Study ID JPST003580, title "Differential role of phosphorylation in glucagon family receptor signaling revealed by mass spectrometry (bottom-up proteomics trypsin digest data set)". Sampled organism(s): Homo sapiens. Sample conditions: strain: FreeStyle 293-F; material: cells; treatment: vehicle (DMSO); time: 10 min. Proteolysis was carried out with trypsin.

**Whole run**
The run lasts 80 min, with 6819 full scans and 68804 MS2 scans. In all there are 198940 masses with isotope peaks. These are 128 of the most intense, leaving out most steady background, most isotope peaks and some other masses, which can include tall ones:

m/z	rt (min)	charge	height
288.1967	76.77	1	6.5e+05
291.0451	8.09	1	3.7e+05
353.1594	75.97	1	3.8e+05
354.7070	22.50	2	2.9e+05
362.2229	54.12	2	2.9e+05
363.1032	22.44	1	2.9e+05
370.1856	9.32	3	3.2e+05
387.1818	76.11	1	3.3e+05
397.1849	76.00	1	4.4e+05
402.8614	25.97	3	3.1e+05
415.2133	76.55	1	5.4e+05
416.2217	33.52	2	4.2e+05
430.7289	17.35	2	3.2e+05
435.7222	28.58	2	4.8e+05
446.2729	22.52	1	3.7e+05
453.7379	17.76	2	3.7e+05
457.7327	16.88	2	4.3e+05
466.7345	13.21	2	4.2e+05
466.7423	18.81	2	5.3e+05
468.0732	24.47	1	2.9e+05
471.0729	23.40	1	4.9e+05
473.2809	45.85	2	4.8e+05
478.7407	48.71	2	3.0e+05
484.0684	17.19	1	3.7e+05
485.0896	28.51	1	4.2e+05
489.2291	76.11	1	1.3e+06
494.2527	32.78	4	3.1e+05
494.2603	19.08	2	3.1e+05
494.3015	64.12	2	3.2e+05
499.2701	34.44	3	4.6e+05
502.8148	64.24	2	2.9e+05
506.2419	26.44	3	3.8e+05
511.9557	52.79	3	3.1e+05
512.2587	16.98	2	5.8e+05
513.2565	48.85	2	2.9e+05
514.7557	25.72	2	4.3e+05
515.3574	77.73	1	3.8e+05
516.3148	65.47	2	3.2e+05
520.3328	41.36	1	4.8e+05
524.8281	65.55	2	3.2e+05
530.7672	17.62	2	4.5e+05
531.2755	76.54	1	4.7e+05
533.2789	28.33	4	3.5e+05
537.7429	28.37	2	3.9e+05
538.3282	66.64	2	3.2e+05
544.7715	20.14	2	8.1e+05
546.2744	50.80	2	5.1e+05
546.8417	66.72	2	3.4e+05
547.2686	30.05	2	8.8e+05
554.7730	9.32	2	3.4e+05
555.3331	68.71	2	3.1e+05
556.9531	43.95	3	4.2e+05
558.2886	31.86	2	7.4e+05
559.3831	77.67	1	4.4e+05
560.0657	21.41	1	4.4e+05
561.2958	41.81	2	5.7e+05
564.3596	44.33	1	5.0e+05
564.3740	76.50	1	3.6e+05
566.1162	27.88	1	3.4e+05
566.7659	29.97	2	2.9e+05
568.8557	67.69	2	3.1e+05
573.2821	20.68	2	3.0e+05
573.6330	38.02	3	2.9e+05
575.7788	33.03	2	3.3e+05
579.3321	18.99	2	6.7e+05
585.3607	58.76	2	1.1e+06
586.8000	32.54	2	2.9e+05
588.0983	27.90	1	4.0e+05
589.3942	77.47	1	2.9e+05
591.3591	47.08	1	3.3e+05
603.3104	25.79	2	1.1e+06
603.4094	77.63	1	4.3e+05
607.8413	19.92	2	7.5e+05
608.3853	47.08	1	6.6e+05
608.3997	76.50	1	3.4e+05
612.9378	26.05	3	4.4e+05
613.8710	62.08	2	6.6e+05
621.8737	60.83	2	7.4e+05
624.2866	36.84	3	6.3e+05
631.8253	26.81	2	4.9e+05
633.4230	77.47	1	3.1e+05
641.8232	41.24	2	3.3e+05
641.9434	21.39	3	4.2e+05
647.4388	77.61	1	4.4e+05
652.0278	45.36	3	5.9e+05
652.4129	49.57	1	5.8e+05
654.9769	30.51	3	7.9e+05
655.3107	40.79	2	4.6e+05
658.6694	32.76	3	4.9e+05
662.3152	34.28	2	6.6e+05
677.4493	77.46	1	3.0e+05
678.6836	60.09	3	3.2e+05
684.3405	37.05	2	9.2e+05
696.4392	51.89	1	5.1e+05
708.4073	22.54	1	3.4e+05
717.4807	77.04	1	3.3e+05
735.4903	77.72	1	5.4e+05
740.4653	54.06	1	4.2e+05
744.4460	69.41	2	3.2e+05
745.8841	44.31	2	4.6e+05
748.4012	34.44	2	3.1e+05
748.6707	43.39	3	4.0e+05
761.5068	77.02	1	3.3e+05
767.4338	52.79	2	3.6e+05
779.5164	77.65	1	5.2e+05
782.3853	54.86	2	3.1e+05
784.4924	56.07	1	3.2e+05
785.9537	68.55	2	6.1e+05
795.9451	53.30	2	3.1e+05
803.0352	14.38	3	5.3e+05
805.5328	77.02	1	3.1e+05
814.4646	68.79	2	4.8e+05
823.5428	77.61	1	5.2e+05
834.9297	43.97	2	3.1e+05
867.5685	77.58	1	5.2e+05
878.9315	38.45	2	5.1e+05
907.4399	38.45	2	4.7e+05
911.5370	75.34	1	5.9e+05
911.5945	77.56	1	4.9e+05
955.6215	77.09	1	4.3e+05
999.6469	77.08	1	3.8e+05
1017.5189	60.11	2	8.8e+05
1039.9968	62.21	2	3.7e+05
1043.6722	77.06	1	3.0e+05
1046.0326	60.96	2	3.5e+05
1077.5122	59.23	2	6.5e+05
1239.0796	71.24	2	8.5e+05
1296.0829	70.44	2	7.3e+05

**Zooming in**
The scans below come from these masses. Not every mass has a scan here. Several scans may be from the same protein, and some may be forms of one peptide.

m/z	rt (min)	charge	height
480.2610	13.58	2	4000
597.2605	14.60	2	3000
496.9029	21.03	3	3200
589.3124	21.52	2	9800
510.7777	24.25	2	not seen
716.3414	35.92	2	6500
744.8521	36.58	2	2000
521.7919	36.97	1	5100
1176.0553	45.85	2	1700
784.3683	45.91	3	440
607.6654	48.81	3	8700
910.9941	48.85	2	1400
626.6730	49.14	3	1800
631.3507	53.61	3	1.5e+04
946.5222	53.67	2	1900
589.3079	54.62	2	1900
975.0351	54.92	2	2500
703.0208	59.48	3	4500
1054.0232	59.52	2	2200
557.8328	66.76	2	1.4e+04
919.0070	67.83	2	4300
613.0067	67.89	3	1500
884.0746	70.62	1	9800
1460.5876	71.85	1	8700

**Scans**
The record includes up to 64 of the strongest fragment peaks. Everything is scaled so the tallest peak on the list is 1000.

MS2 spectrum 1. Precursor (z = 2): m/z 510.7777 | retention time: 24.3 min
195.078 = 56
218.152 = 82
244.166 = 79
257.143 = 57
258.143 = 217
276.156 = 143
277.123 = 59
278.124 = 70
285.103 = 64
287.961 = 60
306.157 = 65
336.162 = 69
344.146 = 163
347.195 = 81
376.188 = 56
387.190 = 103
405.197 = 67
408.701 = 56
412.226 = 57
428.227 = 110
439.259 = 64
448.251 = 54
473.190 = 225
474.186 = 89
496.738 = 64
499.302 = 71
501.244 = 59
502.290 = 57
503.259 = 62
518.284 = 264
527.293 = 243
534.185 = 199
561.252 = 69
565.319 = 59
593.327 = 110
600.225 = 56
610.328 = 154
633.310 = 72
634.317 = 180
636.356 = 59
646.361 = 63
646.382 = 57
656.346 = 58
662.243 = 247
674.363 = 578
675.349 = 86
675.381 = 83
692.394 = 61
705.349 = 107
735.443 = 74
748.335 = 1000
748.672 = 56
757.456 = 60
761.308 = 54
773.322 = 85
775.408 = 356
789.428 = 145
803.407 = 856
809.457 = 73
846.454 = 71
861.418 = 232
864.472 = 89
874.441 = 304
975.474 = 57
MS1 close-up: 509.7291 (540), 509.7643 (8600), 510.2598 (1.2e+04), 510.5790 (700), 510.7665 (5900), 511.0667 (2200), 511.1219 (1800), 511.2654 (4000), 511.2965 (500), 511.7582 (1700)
Best match: (cam)-VRDVFEAK, likely, 75%
Source protein: Inosine-5'-monophosphate dehydrogenase 2 (IMPDH2, P12268), if the peptide is right
Annotated peaks: 218.152 -> y2, 347.195 -> y3, 376.188 -> internal-VFE, 428.227 -> b3, 499.302 -> a4, 527.293 -> b4, 593.327 -> y5, 656.346 -> b5-H2O, 674.363 -> b5, 775.408 -> a6, 803.407 -> b6, 846.454 -> y7-H2O, 864.472 -> y7, 874.441 -> b7

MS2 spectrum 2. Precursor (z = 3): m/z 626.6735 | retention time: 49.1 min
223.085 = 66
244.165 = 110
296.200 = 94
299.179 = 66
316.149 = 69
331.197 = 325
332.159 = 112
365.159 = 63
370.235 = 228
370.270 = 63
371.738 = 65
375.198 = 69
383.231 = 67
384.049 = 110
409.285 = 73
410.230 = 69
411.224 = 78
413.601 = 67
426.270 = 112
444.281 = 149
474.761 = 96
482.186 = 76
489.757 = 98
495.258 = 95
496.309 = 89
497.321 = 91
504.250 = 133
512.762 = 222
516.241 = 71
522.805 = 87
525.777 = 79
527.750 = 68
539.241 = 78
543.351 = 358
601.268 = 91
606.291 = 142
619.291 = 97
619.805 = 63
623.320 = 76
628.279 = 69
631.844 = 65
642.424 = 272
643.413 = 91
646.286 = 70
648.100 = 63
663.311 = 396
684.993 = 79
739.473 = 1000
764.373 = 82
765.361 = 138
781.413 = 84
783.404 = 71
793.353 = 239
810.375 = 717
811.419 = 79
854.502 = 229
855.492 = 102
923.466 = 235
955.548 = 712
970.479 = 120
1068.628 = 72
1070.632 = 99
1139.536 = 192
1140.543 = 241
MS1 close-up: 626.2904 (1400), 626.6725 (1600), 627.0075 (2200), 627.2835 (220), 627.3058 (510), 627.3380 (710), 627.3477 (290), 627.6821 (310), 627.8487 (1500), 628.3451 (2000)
Best match: (cam)-KYEQGFITDPVVLSPK, possible, 60%; alternatively KYE(cam)QGFITDPVVLSPK, unlikely, 5%
The doubt is over which residue is modified.
Source protein: Inosine-5'-monophosphate dehydrogenase 2 (IMPDH2, P12268), if the peptide is right
Annotated peaks under the best match: 244.165 -> y2, 296.200 -> internal-PVV, 331.197 -> y3, 332.159 -> b5++, 370.235 -> y7++, 409.285 -> internal-PVVL, 411.224 -> internal-DPVV, 426.270 -> y4-H2O, 444.281 -> y4, 504.250 -> b8-NH3++, 512.762 -> b8++, 543.351 -> y5, 606.291 -> b4, 642.424 -> y6, 646.286 -> b5-NH3, 663.311 -> b5, 739.473 -> y7, 793.353 -> b6-NH3, 810.375 -> b6, 854.502 -> y8, 923.466 -> b7, 955.548 -> y9, 1068.628 -> y10, 1139.536 -> b9, 1140.543 -> b9 13C

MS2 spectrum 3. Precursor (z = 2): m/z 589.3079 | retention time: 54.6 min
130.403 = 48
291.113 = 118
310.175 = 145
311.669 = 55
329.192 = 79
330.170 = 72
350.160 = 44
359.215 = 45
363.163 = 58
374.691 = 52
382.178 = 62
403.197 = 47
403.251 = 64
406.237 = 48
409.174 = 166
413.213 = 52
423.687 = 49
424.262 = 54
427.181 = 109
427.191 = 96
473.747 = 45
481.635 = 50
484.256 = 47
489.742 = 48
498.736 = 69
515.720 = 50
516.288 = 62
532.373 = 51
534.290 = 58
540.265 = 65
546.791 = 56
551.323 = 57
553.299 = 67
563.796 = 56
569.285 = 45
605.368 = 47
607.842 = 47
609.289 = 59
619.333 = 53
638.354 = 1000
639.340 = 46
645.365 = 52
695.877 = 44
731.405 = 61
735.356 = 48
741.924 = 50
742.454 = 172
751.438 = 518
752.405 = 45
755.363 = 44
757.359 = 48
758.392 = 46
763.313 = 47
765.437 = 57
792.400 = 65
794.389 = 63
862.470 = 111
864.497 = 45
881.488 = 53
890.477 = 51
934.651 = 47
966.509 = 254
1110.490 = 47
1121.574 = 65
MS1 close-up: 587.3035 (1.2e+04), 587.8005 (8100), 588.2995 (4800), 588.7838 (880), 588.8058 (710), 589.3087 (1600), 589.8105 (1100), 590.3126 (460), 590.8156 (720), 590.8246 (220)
Best match: (pyro)-QVSELSQLYK, confident, 99%
Source protein: Ankycorbin (RAI14, Q9P0K7)
Annotated peaks: 310.175 -> y2, 406.237 -> y3-NH3, 409.174 -> b4-H2O, 427.181 -> b4, 484.256 -> y8++, 534.290 -> y4-NH3, 540.265 -> b5, 551.323 -> y4, 609.289 -> b6-H2O, 638.354 -> y5, 751.438 -> y6, 755.363 -> b7, 862.470 -> y7-H2O

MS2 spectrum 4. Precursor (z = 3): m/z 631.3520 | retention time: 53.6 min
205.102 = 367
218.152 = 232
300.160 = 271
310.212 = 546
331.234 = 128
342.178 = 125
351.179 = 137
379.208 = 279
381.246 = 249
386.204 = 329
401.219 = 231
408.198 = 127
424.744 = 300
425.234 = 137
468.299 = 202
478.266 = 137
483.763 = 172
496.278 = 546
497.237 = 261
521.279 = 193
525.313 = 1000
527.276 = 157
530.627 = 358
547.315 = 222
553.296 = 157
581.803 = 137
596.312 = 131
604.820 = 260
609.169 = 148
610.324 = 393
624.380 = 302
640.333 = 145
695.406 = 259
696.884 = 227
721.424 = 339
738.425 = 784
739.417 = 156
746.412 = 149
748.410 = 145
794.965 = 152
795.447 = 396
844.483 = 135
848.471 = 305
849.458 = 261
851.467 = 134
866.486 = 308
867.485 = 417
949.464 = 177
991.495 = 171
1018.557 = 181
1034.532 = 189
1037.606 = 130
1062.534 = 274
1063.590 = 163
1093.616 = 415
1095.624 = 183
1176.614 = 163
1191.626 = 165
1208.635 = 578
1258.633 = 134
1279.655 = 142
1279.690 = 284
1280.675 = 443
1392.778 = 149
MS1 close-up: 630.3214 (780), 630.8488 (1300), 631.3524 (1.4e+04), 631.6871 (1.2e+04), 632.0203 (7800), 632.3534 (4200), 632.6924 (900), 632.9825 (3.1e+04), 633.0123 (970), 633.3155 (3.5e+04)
Best match: FGVPVIADGGIQNVGHIAK, confident, 99%
Source protein: Inosine-5'-monophosphate dehydrogenase 2 (IMPDH2, P12268)
Annotated peaks: 218.152 -> y2, 310.212 -> internal-PVI, 331.234 -> y3, 342.178 -> internal-QNV, 379.208 -> internal-GHIA, 401.219 -> b4, 408.198 -> internal-NVGH, 425.234 -> y8-NH3++, 468.299 -> y4, 496.278 -> internal-PVIAD, 525.313 -> y5, 547.315 -> y11++, 553.296 -> internal-PVIADG, 596.312 -> y12-NH3++, 604.820 -> y12++, 624.380 -> y6, 640.333 -> y13++, 696.884 -> y14++, 738.425 -> y7, 746.412 -> y15++, 844.483 -> y17++, 849.458 -> y8-NH3, 866.486 -> y8, 1093.616 -> y11, 1191.626 -> y12-NH3, 1208.635 -> y12, 1279.690 -> y13, 1392.778 -> y14

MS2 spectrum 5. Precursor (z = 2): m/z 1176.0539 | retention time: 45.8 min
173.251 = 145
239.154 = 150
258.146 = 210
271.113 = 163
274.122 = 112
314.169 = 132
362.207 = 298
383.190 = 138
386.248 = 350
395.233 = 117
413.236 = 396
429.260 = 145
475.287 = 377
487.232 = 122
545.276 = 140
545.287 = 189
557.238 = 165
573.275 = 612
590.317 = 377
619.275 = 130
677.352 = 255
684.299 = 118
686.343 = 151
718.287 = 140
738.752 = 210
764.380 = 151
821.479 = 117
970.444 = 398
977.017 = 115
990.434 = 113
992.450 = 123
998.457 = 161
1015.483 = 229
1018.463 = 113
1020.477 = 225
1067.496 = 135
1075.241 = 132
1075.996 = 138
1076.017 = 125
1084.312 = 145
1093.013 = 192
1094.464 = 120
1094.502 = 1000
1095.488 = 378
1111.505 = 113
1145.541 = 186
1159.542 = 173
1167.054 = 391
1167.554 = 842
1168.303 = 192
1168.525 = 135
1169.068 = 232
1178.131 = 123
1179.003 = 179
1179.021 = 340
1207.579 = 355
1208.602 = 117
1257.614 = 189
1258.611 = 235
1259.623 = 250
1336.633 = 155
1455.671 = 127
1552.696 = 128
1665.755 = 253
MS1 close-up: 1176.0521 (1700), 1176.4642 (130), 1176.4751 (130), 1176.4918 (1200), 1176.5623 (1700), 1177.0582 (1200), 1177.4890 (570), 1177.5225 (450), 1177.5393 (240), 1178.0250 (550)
Best match: AELVC(cam)LNNTEISENSSDLSQK, confident, 99%
Source protein: Ankycorbin (RAI14, Q9P0K7)
Annotated peaks: 258.146 -> y2-NH3, 274.122 -> internal-C(cam)L, 314.169 -> b3, 362.207 -> y3, 395.233 -> b4-H2O, 413.236 -> b4, 475.287 -> y4, 487.232 -> internal-VC(cam)LN, 545.276 -> a5, 573.275 -> b5, 590.317 -> y5, 677.352 -> y6, 686.343 -> b6, 764.380 -> y7, 990.434 -> y9-NH3, 998.457 -> b9-NH3, 1015.483 -> b9, 1067.496 -> y19-NH3++, 1076.017 -> y19++, 1094.502 -> y10, 1167.054 -> precursor-H2O++, 1167.554 -> precursor-NH3++, 1207.579 -> y11, 1257.614 -> b11, 1258.611 -> b11 13C, 1259.623 -> b11 13C2, 1336.633 -> y12, 1455.671 -> b13-H2O, 1665.755 -> y15

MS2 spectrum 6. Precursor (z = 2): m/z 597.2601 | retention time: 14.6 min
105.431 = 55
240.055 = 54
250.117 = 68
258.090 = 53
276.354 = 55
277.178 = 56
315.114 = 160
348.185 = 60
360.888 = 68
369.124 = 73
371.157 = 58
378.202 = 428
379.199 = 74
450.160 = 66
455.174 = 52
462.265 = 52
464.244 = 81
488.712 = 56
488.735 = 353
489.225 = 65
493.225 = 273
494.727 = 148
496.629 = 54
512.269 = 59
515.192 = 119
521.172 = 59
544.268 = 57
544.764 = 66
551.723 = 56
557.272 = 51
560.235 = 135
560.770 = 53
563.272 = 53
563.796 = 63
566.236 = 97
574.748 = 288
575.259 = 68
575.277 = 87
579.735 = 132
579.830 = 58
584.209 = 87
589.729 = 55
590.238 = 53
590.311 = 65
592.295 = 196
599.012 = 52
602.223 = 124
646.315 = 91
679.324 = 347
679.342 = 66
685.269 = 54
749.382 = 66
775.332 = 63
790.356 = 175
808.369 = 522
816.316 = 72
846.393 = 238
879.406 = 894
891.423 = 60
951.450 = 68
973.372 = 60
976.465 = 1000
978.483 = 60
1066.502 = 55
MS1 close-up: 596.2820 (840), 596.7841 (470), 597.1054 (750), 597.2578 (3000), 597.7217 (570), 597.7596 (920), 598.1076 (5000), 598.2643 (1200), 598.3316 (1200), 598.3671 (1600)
Best match: (cam)-C(cam)PAESVDSSGK, probable, 90%
Source protein: Ankycorbin (RAI14, Q9P0K7)
Annotated peaks: 315.114 -> b2, 378.202 -> y4, 488.735 -> y10++, 493.225 -> y5, 515.192 -> b4, 575.259 -> y6-NH3, 584.209 -> b5-H2O, 592.295 -> y6, 602.223 -> b5, 679.324 -> y7, 790.356 -> y8-H2O, 808.369 -> y8, 816.316 -> b7, 879.406 -> y9, 976.465 -> y10

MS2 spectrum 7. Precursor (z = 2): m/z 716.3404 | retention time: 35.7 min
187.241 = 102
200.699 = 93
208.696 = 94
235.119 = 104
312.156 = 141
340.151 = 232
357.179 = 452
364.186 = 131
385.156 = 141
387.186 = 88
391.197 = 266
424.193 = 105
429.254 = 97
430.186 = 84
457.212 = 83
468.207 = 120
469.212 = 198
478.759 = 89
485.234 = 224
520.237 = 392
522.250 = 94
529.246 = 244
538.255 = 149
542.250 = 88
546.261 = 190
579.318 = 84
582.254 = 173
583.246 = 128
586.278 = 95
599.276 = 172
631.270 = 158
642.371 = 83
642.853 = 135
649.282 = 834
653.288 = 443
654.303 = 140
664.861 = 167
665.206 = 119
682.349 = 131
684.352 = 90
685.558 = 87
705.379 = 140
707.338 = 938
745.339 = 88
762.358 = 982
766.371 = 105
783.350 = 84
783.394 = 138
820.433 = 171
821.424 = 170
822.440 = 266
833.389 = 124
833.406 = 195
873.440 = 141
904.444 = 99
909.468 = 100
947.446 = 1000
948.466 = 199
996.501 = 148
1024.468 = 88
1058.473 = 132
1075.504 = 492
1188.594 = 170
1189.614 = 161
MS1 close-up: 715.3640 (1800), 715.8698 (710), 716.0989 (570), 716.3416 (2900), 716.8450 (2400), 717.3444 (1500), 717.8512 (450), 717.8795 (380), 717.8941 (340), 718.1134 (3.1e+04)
Best match: QDLQNALEESER, confident, 99%
Source protein: Ankycorbin (RAI14, Q9P0K7)
Annotated peaks: 340.151 -> b3-NH3, 357.179 -> b3, 391.197 -> y3, 468.207 -> b4-NH3, 485.234 -> b4, 520.237 -> y4, 529.246 -> y9-H2O++, 538.255 -> y9++, 582.254 -> b5-NH3, 586.278 -> y10-NH3++, 599.276 -> b5, 631.270 -> y5-H2O, 649.282 -> y5, 653.288 -> b6-NH3, 707.338 -> precursor-H2O++, 745.339 -> y6-NH3, 762.358 -> y6, 766.371 -> b7-NH3, 783.394 -> b7, 833.406 -> y7, 947.446 -> y8, 1024.468 -> b9-NH3, 1058.473 -> y9-NH3, 1075.504 -> y9, 1188.594 -> y10

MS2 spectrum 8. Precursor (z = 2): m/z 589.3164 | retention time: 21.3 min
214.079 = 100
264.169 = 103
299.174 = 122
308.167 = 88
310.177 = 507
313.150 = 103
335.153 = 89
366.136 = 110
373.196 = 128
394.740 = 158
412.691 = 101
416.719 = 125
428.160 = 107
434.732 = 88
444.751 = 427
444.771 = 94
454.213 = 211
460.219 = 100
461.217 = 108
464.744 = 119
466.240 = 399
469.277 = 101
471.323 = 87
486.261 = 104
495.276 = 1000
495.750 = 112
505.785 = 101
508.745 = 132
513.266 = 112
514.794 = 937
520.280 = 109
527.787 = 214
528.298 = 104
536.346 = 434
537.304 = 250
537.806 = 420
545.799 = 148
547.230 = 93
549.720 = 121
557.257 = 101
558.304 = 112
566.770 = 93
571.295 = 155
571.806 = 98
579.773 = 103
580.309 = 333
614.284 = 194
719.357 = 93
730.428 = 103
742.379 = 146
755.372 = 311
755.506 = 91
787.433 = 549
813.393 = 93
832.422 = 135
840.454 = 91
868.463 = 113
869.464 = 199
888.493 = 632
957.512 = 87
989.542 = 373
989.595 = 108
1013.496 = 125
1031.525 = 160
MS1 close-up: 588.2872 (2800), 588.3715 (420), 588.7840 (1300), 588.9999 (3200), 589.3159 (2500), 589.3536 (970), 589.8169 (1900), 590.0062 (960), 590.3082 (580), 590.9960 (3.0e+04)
Best match: STTTGH(cam)LIYK, likely, 70%
Source protein: Elongation factor 1-alpha 1 (EEF1A1, P68104) (or a close relative), if the peptide is right
Annotated peaks: 310.177 -> y2, 434.732 -> b8++, 444.751 -> y7++, 466.240 -> internal-TGH(cam)L, 495.276 -> y8++, 536.346 -> y4, 545.799 -> y9++, 580.309 -> precursor-H2O++, 730.428 -> y5, 755.372 -> b7, 868.463 -> b8, 888.493 -> y7, 989.542 -> y8, 1031.525 -> b9

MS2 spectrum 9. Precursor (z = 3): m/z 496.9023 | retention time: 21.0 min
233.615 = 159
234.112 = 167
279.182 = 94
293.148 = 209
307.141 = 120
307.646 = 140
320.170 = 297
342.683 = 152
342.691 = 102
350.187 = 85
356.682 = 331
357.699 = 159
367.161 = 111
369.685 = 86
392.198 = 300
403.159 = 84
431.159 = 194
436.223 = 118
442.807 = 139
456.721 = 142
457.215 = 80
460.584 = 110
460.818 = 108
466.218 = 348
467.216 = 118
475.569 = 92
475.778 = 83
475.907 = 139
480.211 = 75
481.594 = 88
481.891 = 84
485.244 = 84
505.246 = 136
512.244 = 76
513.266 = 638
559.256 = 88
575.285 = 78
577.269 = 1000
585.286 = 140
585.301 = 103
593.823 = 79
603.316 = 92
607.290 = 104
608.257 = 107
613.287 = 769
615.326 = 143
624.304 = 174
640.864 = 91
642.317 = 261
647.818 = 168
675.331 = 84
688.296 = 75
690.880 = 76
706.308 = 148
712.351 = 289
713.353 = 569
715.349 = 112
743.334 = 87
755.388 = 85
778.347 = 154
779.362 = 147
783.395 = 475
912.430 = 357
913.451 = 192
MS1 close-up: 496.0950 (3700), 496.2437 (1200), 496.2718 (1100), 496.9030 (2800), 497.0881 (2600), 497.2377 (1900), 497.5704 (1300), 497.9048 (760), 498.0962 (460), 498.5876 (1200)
Best match: no reliable match

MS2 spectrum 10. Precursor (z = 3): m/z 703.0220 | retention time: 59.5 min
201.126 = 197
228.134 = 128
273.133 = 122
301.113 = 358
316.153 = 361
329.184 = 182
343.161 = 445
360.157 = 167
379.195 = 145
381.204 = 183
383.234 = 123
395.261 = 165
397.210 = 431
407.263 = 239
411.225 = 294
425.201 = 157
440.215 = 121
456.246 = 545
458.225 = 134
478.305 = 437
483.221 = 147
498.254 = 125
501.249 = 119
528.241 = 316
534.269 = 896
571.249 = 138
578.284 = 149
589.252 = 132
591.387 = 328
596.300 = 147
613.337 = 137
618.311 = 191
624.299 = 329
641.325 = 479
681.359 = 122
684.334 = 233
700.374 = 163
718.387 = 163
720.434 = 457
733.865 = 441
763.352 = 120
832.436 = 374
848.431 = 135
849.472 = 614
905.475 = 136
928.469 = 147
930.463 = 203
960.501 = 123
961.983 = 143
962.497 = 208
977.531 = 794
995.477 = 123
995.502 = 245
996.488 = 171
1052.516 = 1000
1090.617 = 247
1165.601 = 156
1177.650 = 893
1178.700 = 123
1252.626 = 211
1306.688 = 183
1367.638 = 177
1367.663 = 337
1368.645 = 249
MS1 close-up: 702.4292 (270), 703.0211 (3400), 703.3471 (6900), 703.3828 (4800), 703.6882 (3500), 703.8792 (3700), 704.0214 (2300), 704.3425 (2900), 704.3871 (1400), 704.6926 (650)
Best match: (cam)-GADLNLVDSLGYNALHYSK, likely, 65%
Source protein: Ankycorbin (RAI14, Q9P0K7), if the peptide is right
Annotated peaks: 301.113 -> b3, 316.153 -> internal-DSL, 343.161 -> internal-DLN, 379.195 -> y3-H2O, 397.210 -> y3, 456.246 -> internal-DLNL, 498.254 -> y8++, 501.249 -> internal-LHYS, 528.241 -> b5, 534.269 -> y4, 618.311 -> y11-NH3++, 624.299 -> b6-NH3, 641.325 -> b6, 684.334 -> y12++, 700.374 -> y6-H2O, 718.387 -> y6, 733.865 -> y13++, 832.436 -> y7, 928.469 -> b17-H2O++, 995.502 -> y8, 1052.516 -> y9, 1165.601 -> y10, 1252.626 -> y11, 1367.663 -> y12

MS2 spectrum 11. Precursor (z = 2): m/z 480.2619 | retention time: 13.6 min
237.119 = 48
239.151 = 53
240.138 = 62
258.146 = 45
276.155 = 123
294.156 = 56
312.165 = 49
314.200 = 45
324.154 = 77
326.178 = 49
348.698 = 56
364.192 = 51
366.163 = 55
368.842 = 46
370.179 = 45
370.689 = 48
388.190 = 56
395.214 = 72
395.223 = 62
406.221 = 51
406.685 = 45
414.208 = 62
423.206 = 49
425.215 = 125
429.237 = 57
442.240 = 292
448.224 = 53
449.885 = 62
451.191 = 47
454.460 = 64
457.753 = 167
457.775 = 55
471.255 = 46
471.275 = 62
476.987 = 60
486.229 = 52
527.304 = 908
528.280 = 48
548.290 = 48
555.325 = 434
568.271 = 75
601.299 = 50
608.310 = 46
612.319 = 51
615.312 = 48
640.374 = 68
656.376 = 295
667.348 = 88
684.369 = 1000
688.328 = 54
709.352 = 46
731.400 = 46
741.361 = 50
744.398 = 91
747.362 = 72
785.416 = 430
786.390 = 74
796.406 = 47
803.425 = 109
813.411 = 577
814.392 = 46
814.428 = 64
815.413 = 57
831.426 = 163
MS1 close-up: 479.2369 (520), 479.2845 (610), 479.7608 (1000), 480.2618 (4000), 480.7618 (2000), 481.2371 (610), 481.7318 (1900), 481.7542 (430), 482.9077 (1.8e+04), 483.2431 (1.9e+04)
Best match: (cam)-VRELEEK, probable, 85%
Source protein: Ankycorbin (RAI14, Q9P0K7) (or a close relative)
Annotated peaks: 258.146 -> y2-H2O, 276.155 -> y2, 425.215 -> b3-NH3, 442.240 -> b3, 471.255 -> precursor-H2O++, 528.280 -> internal-RELE, 555.325 -> b4, 656.376 -> a5, 684.369 -> b5, 785.416 -> y6-H2O, 803.425 -> y6, 813.411 -> b6

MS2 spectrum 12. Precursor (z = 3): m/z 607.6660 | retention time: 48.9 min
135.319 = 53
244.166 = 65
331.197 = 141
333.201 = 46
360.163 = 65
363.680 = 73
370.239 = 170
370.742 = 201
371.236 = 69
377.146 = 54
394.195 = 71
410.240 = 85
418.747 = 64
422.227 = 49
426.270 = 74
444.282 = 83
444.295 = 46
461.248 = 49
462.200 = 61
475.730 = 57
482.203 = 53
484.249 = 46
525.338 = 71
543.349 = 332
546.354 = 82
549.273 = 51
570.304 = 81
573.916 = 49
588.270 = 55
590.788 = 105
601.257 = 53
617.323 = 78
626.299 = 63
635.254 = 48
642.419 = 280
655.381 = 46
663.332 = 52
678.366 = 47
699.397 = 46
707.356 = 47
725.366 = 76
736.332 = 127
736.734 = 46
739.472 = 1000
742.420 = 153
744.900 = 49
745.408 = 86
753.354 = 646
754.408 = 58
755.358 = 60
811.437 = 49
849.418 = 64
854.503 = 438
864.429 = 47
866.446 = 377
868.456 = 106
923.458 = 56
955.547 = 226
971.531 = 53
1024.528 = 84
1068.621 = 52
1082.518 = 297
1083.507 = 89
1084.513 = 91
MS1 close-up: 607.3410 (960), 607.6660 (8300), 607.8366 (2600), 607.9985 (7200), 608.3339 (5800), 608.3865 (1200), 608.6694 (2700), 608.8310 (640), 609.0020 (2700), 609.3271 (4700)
Best match: KYEQGFITDPVVLSPK, confident, 99%
Source protein: Inosine-5'-monophosphate dehydrogenase 2 (IMPDH2, P12268)
Annotated peaks: 244.166 -> y2, 331.197 -> y3, 370.239 -> y7++, 418.747 -> y8-H2O++, 426.270 -> y4-H2O, 444.282 -> y4, 462.200 -> internal-EQGF, 475.730 -> b8-NH3++, 484.249 -> b8++, 525.338 -> y5-H2O, 543.349 -> y5, 549.273 -> b4, 642.419 -> y6, 725.366 -> a6, 736.332 -> b6-NH3, 739.472 -> y7, 753.354 -> b6, 849.418 -> b7-NH3, 854.503 -> y8, 866.446 -> b7, 955.547 -> y9, 1068.621 -> y10, 1082.518 -> b9

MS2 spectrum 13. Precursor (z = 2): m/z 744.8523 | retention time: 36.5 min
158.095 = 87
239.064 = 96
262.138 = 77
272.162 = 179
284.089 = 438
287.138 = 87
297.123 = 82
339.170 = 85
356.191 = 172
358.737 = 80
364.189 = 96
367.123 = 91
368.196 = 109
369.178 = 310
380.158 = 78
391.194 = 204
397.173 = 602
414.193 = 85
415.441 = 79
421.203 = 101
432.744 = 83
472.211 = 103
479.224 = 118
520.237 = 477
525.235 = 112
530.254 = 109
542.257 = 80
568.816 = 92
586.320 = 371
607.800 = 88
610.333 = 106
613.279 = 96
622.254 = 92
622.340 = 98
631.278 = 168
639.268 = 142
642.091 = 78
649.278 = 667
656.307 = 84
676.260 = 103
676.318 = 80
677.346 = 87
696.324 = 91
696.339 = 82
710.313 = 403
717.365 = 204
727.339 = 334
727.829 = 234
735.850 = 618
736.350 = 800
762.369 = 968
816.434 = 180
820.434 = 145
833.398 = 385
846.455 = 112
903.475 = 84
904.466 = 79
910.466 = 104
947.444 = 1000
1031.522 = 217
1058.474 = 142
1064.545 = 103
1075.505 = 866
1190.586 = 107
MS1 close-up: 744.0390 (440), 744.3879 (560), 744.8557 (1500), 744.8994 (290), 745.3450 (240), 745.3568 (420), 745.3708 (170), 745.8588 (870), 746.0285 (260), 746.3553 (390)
Best match: (cam)-QDLQNALEESER, unlikely, 35%; alternatively QD(cam)LQNALEESER, unlikely, 30%
The doubt is over which residue is modified.
Source protein: Ankycorbin (RAI14, Q9P0K7), if the peptide is right
Annotated peaks under the best match: 158.095 -> a1, 284.089 -> b2-NH3, 287.138 -> y2-NH3, 356.191 -> internal-LQN, 391.194 -> y3, 397.173 -> b3-NH3, 414.193 -> b3, 520.237 -> y4, 525.235 -> b4-NH3, 542.257 -> b4, 631.278 -> y5-H2O, 639.268 -> b5-NH3, 649.278 -> y5, 656.307 -> b5, 710.313 -> b6-NH3, 727.339 -> b6, 735.850 -> precursor-H2O++, 736.350 -> precursor-H2O++ 13C, 762.369 -> y6, 833.398 -> y7, 947.444 -> y8, 1058.474 -> y9-NH3, 1075.505 -> y9

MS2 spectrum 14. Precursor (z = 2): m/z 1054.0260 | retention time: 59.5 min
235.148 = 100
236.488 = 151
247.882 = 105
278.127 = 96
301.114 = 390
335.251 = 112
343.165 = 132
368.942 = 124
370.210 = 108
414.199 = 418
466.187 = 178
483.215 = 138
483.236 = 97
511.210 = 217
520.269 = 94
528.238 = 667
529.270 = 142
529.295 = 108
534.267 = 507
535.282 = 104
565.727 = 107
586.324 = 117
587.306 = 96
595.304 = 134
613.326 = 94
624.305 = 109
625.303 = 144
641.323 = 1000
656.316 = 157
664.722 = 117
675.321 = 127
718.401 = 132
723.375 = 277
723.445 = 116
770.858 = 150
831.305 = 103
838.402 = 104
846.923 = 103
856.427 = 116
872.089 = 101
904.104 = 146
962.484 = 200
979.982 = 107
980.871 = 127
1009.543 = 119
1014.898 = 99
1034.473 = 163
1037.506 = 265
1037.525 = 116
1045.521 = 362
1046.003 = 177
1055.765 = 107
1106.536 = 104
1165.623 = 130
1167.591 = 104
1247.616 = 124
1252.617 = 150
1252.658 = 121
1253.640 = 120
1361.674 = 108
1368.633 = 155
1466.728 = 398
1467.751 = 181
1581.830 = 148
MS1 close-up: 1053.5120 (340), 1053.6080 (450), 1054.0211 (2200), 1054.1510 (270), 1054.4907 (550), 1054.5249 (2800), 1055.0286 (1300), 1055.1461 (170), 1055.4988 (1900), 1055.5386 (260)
Best match: (cam)-GADLNLVDSLGYNALHYSK, unlikely, 35%
Source protein: Ankycorbin (RAI14, Q9P0K7), if the peptide is right
Annotated peaks: 301.114 -> b3, 414.199 -> b4, 511.210 -> b5-NH3, 528.238 -> b5, 534.267 -> y4, 613.326 -> a6, 624.305 -> b6-NH3, 641.323 -> b6, 675.321 -> y12-H2O++, 718.401 -> y6, 723.375 -> b7-NH3, 838.402 -> b8-NH3, 846.923 -> b16-H2O++, 1037.525 -> b10-H2O, 1045.521 -> precursor-NH3++, 1165.623 -> y10, 1252.617 -> y11, 1466.728 -> y13

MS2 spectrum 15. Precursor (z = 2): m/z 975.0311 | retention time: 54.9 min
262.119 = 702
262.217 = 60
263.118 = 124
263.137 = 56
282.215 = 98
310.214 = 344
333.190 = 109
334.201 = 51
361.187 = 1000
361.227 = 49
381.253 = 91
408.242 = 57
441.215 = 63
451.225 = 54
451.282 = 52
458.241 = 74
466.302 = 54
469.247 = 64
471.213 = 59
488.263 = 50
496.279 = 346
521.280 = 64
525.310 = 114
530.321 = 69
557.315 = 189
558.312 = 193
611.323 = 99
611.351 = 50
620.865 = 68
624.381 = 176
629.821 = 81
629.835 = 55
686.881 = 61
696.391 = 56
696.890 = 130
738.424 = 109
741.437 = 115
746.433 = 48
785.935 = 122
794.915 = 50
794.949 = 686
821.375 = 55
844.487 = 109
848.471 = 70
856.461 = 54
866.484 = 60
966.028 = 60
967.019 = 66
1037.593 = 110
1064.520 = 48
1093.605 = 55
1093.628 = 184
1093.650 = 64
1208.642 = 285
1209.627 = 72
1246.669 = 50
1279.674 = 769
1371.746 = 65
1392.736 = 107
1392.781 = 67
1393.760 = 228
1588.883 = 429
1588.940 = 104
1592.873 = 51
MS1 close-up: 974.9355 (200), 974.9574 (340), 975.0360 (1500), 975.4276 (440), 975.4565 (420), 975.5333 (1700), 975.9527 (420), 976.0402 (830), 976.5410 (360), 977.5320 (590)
Compared with scan 4, this peptide measures about 57.01 Da heavier. The peaks in common include scan 4's y7, y8, y11, y12, y13, y14, y14++ and y17++. Moved by the same mass: that scan's b4 to 458.241.
Best match: (cam)-FGVPVIADGGIQNVGHIAK, likely, 75%
Source protein: Inosine-5'-monophosphate dehydrogenase 2 (IMPDH2, P12268), if the peptide is right
Annotated peaks: 262.119 -> b2, 310.214 -> internal-PVI, 333.190 -> a3, 361.187 -> b3, 381.253 -> internal-PVIA, 458.241 -> b4, 496.279 -> internal-PVIAD, 525.310 -> y5, 557.315 -> b5, 624.381 -> y6, 696.890 -> y14++, 738.424 -> y7, 741.437 -> b7, 785.935 -> y16-H2O++, 794.949 -> y16++, 844.487 -> y17++, 856.461 -> b8, 866.484 -> y8, 966.028 -> precursor-H2O++, 1093.605 -> y11, 1208.642 -> y12, 1279.674 -> y13, 1392.781 -> y14, 1588.883 -> y16

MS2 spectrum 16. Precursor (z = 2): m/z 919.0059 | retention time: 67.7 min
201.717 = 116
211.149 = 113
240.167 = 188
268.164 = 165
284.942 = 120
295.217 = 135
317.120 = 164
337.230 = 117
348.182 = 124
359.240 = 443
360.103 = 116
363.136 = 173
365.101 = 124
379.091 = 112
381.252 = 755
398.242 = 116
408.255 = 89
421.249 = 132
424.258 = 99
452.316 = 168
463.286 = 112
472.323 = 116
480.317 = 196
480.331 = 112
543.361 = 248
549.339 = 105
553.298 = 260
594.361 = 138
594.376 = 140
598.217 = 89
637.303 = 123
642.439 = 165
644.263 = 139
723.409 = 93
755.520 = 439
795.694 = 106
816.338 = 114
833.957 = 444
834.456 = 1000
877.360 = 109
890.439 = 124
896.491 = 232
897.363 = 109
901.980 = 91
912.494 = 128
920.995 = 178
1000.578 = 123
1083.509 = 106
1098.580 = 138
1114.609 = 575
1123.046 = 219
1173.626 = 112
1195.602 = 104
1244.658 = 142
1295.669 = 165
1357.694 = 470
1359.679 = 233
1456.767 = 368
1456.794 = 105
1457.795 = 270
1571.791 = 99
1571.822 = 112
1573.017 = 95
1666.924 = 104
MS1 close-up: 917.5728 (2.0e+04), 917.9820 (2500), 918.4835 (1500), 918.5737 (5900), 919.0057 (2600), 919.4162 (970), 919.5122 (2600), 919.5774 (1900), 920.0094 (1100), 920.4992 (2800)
Best match: (cam)-LPIVNEDDELVAIIAR, probable, 90%
Source protein: Inosine-5'-monophosphate dehydrogenase 2 (IMPDH2, P12268)
Annotated peaks: 240.167 -> a2, 268.164 -> b2, 359.240 -> y3, 360.103 -> internal-EDD, 381.252 -> b3, 424.258 -> internal-PIVN, 472.323 -> y4, 480.317 -> b4, 543.361 -> y5, 553.298 -> internal-PIVNE, 594.361 -> b5, 642.439 -> y6, 723.409 -> b6, 755.520 -> y7, 833.957 -> y15++, 1114.609 -> y10, 1195.602 -> b10, 1357.694 -> y12, 1456.767 -> y13, 1666.924 -> y15

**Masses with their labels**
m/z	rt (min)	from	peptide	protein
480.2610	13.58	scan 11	(cam)-VRELEEK	RAI14 (or a close relative)
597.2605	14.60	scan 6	(cam)-C(cam)PAESVDSSGK	RAI14
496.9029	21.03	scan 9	unassigned	-
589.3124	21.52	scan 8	STTTGH(cam)LIYK (uncertain)	EEF1A1 (or a close relative), if the peptide is right
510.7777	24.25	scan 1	(cam)-VRDVFEAK (uncertain)	IMPDH2, if the peptide is right
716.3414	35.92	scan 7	QDLQNALEESER	RAI14
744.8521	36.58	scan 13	(cam)-QDLQNALEESER (only a guess)	RAI14, if the peptide is right
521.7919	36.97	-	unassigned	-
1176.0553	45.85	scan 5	AELVC(cam)LNNTEISENSSDLSQK	RAI14
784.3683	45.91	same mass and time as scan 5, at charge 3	AELVC(cam)LNNTEISENSSDLSQK	RAI14
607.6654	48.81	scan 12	KYEQGFITDPVVLSPK	IMPDH2
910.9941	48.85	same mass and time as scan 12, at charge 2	KYEQGFITDPVVLSPK	IMPDH2
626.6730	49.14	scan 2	(cam)-KYEQGFITDPVVLSPK (uncertain)	IMPDH2, if the peptide is right
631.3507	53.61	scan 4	FGVPVIADGGIQNVGHIAK	IMPDH2
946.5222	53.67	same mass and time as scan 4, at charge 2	FGVPVIADGGIQNVGHIAK	IMPDH2
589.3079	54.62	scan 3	(pyro)-QVSELSQLYK	RAI14
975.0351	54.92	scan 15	(cam)-FGVPVIADGGIQNVGHIAK (uncertain)	IMPDH2, if the peptide is right
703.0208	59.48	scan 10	(cam)-GADLNLVDSLGYNALHYSK (uncertain)	RAI14, if the peptide is right
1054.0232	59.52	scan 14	(cam)-GADLNLVDSLGYNALHYSK (only a guess)	RAI14, if the peptide is right
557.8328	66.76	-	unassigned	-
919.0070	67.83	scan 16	(cam)-LPIVNEDDELVAIIAR	IMPDH2
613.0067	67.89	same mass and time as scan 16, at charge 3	(cam)-LPIVNEDDELVAIIAR	IMPDH2
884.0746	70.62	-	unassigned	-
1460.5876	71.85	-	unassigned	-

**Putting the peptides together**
- Scans 3, 5, 6, 7 and 11: 5 peptides of Ankycorbin (RAI14, Q9P0K7). These scans cover residues 110-120, 464-484, 537-548, 553-559 and 644-653 of its 980 residues. 1 of the peptides could also come from a close relative. Scans 10, 13 and 14 may belong here too.
- Scans 4, 12 and 16: 3 peptides of Inosine-5'-monophosphate dehydrogenase 2 (IMPDH2, P12268). These scans cover residues 109-124, 209-224 and 357-375 of its 514 residues. Scans 1, 2 and 15 may belong here too.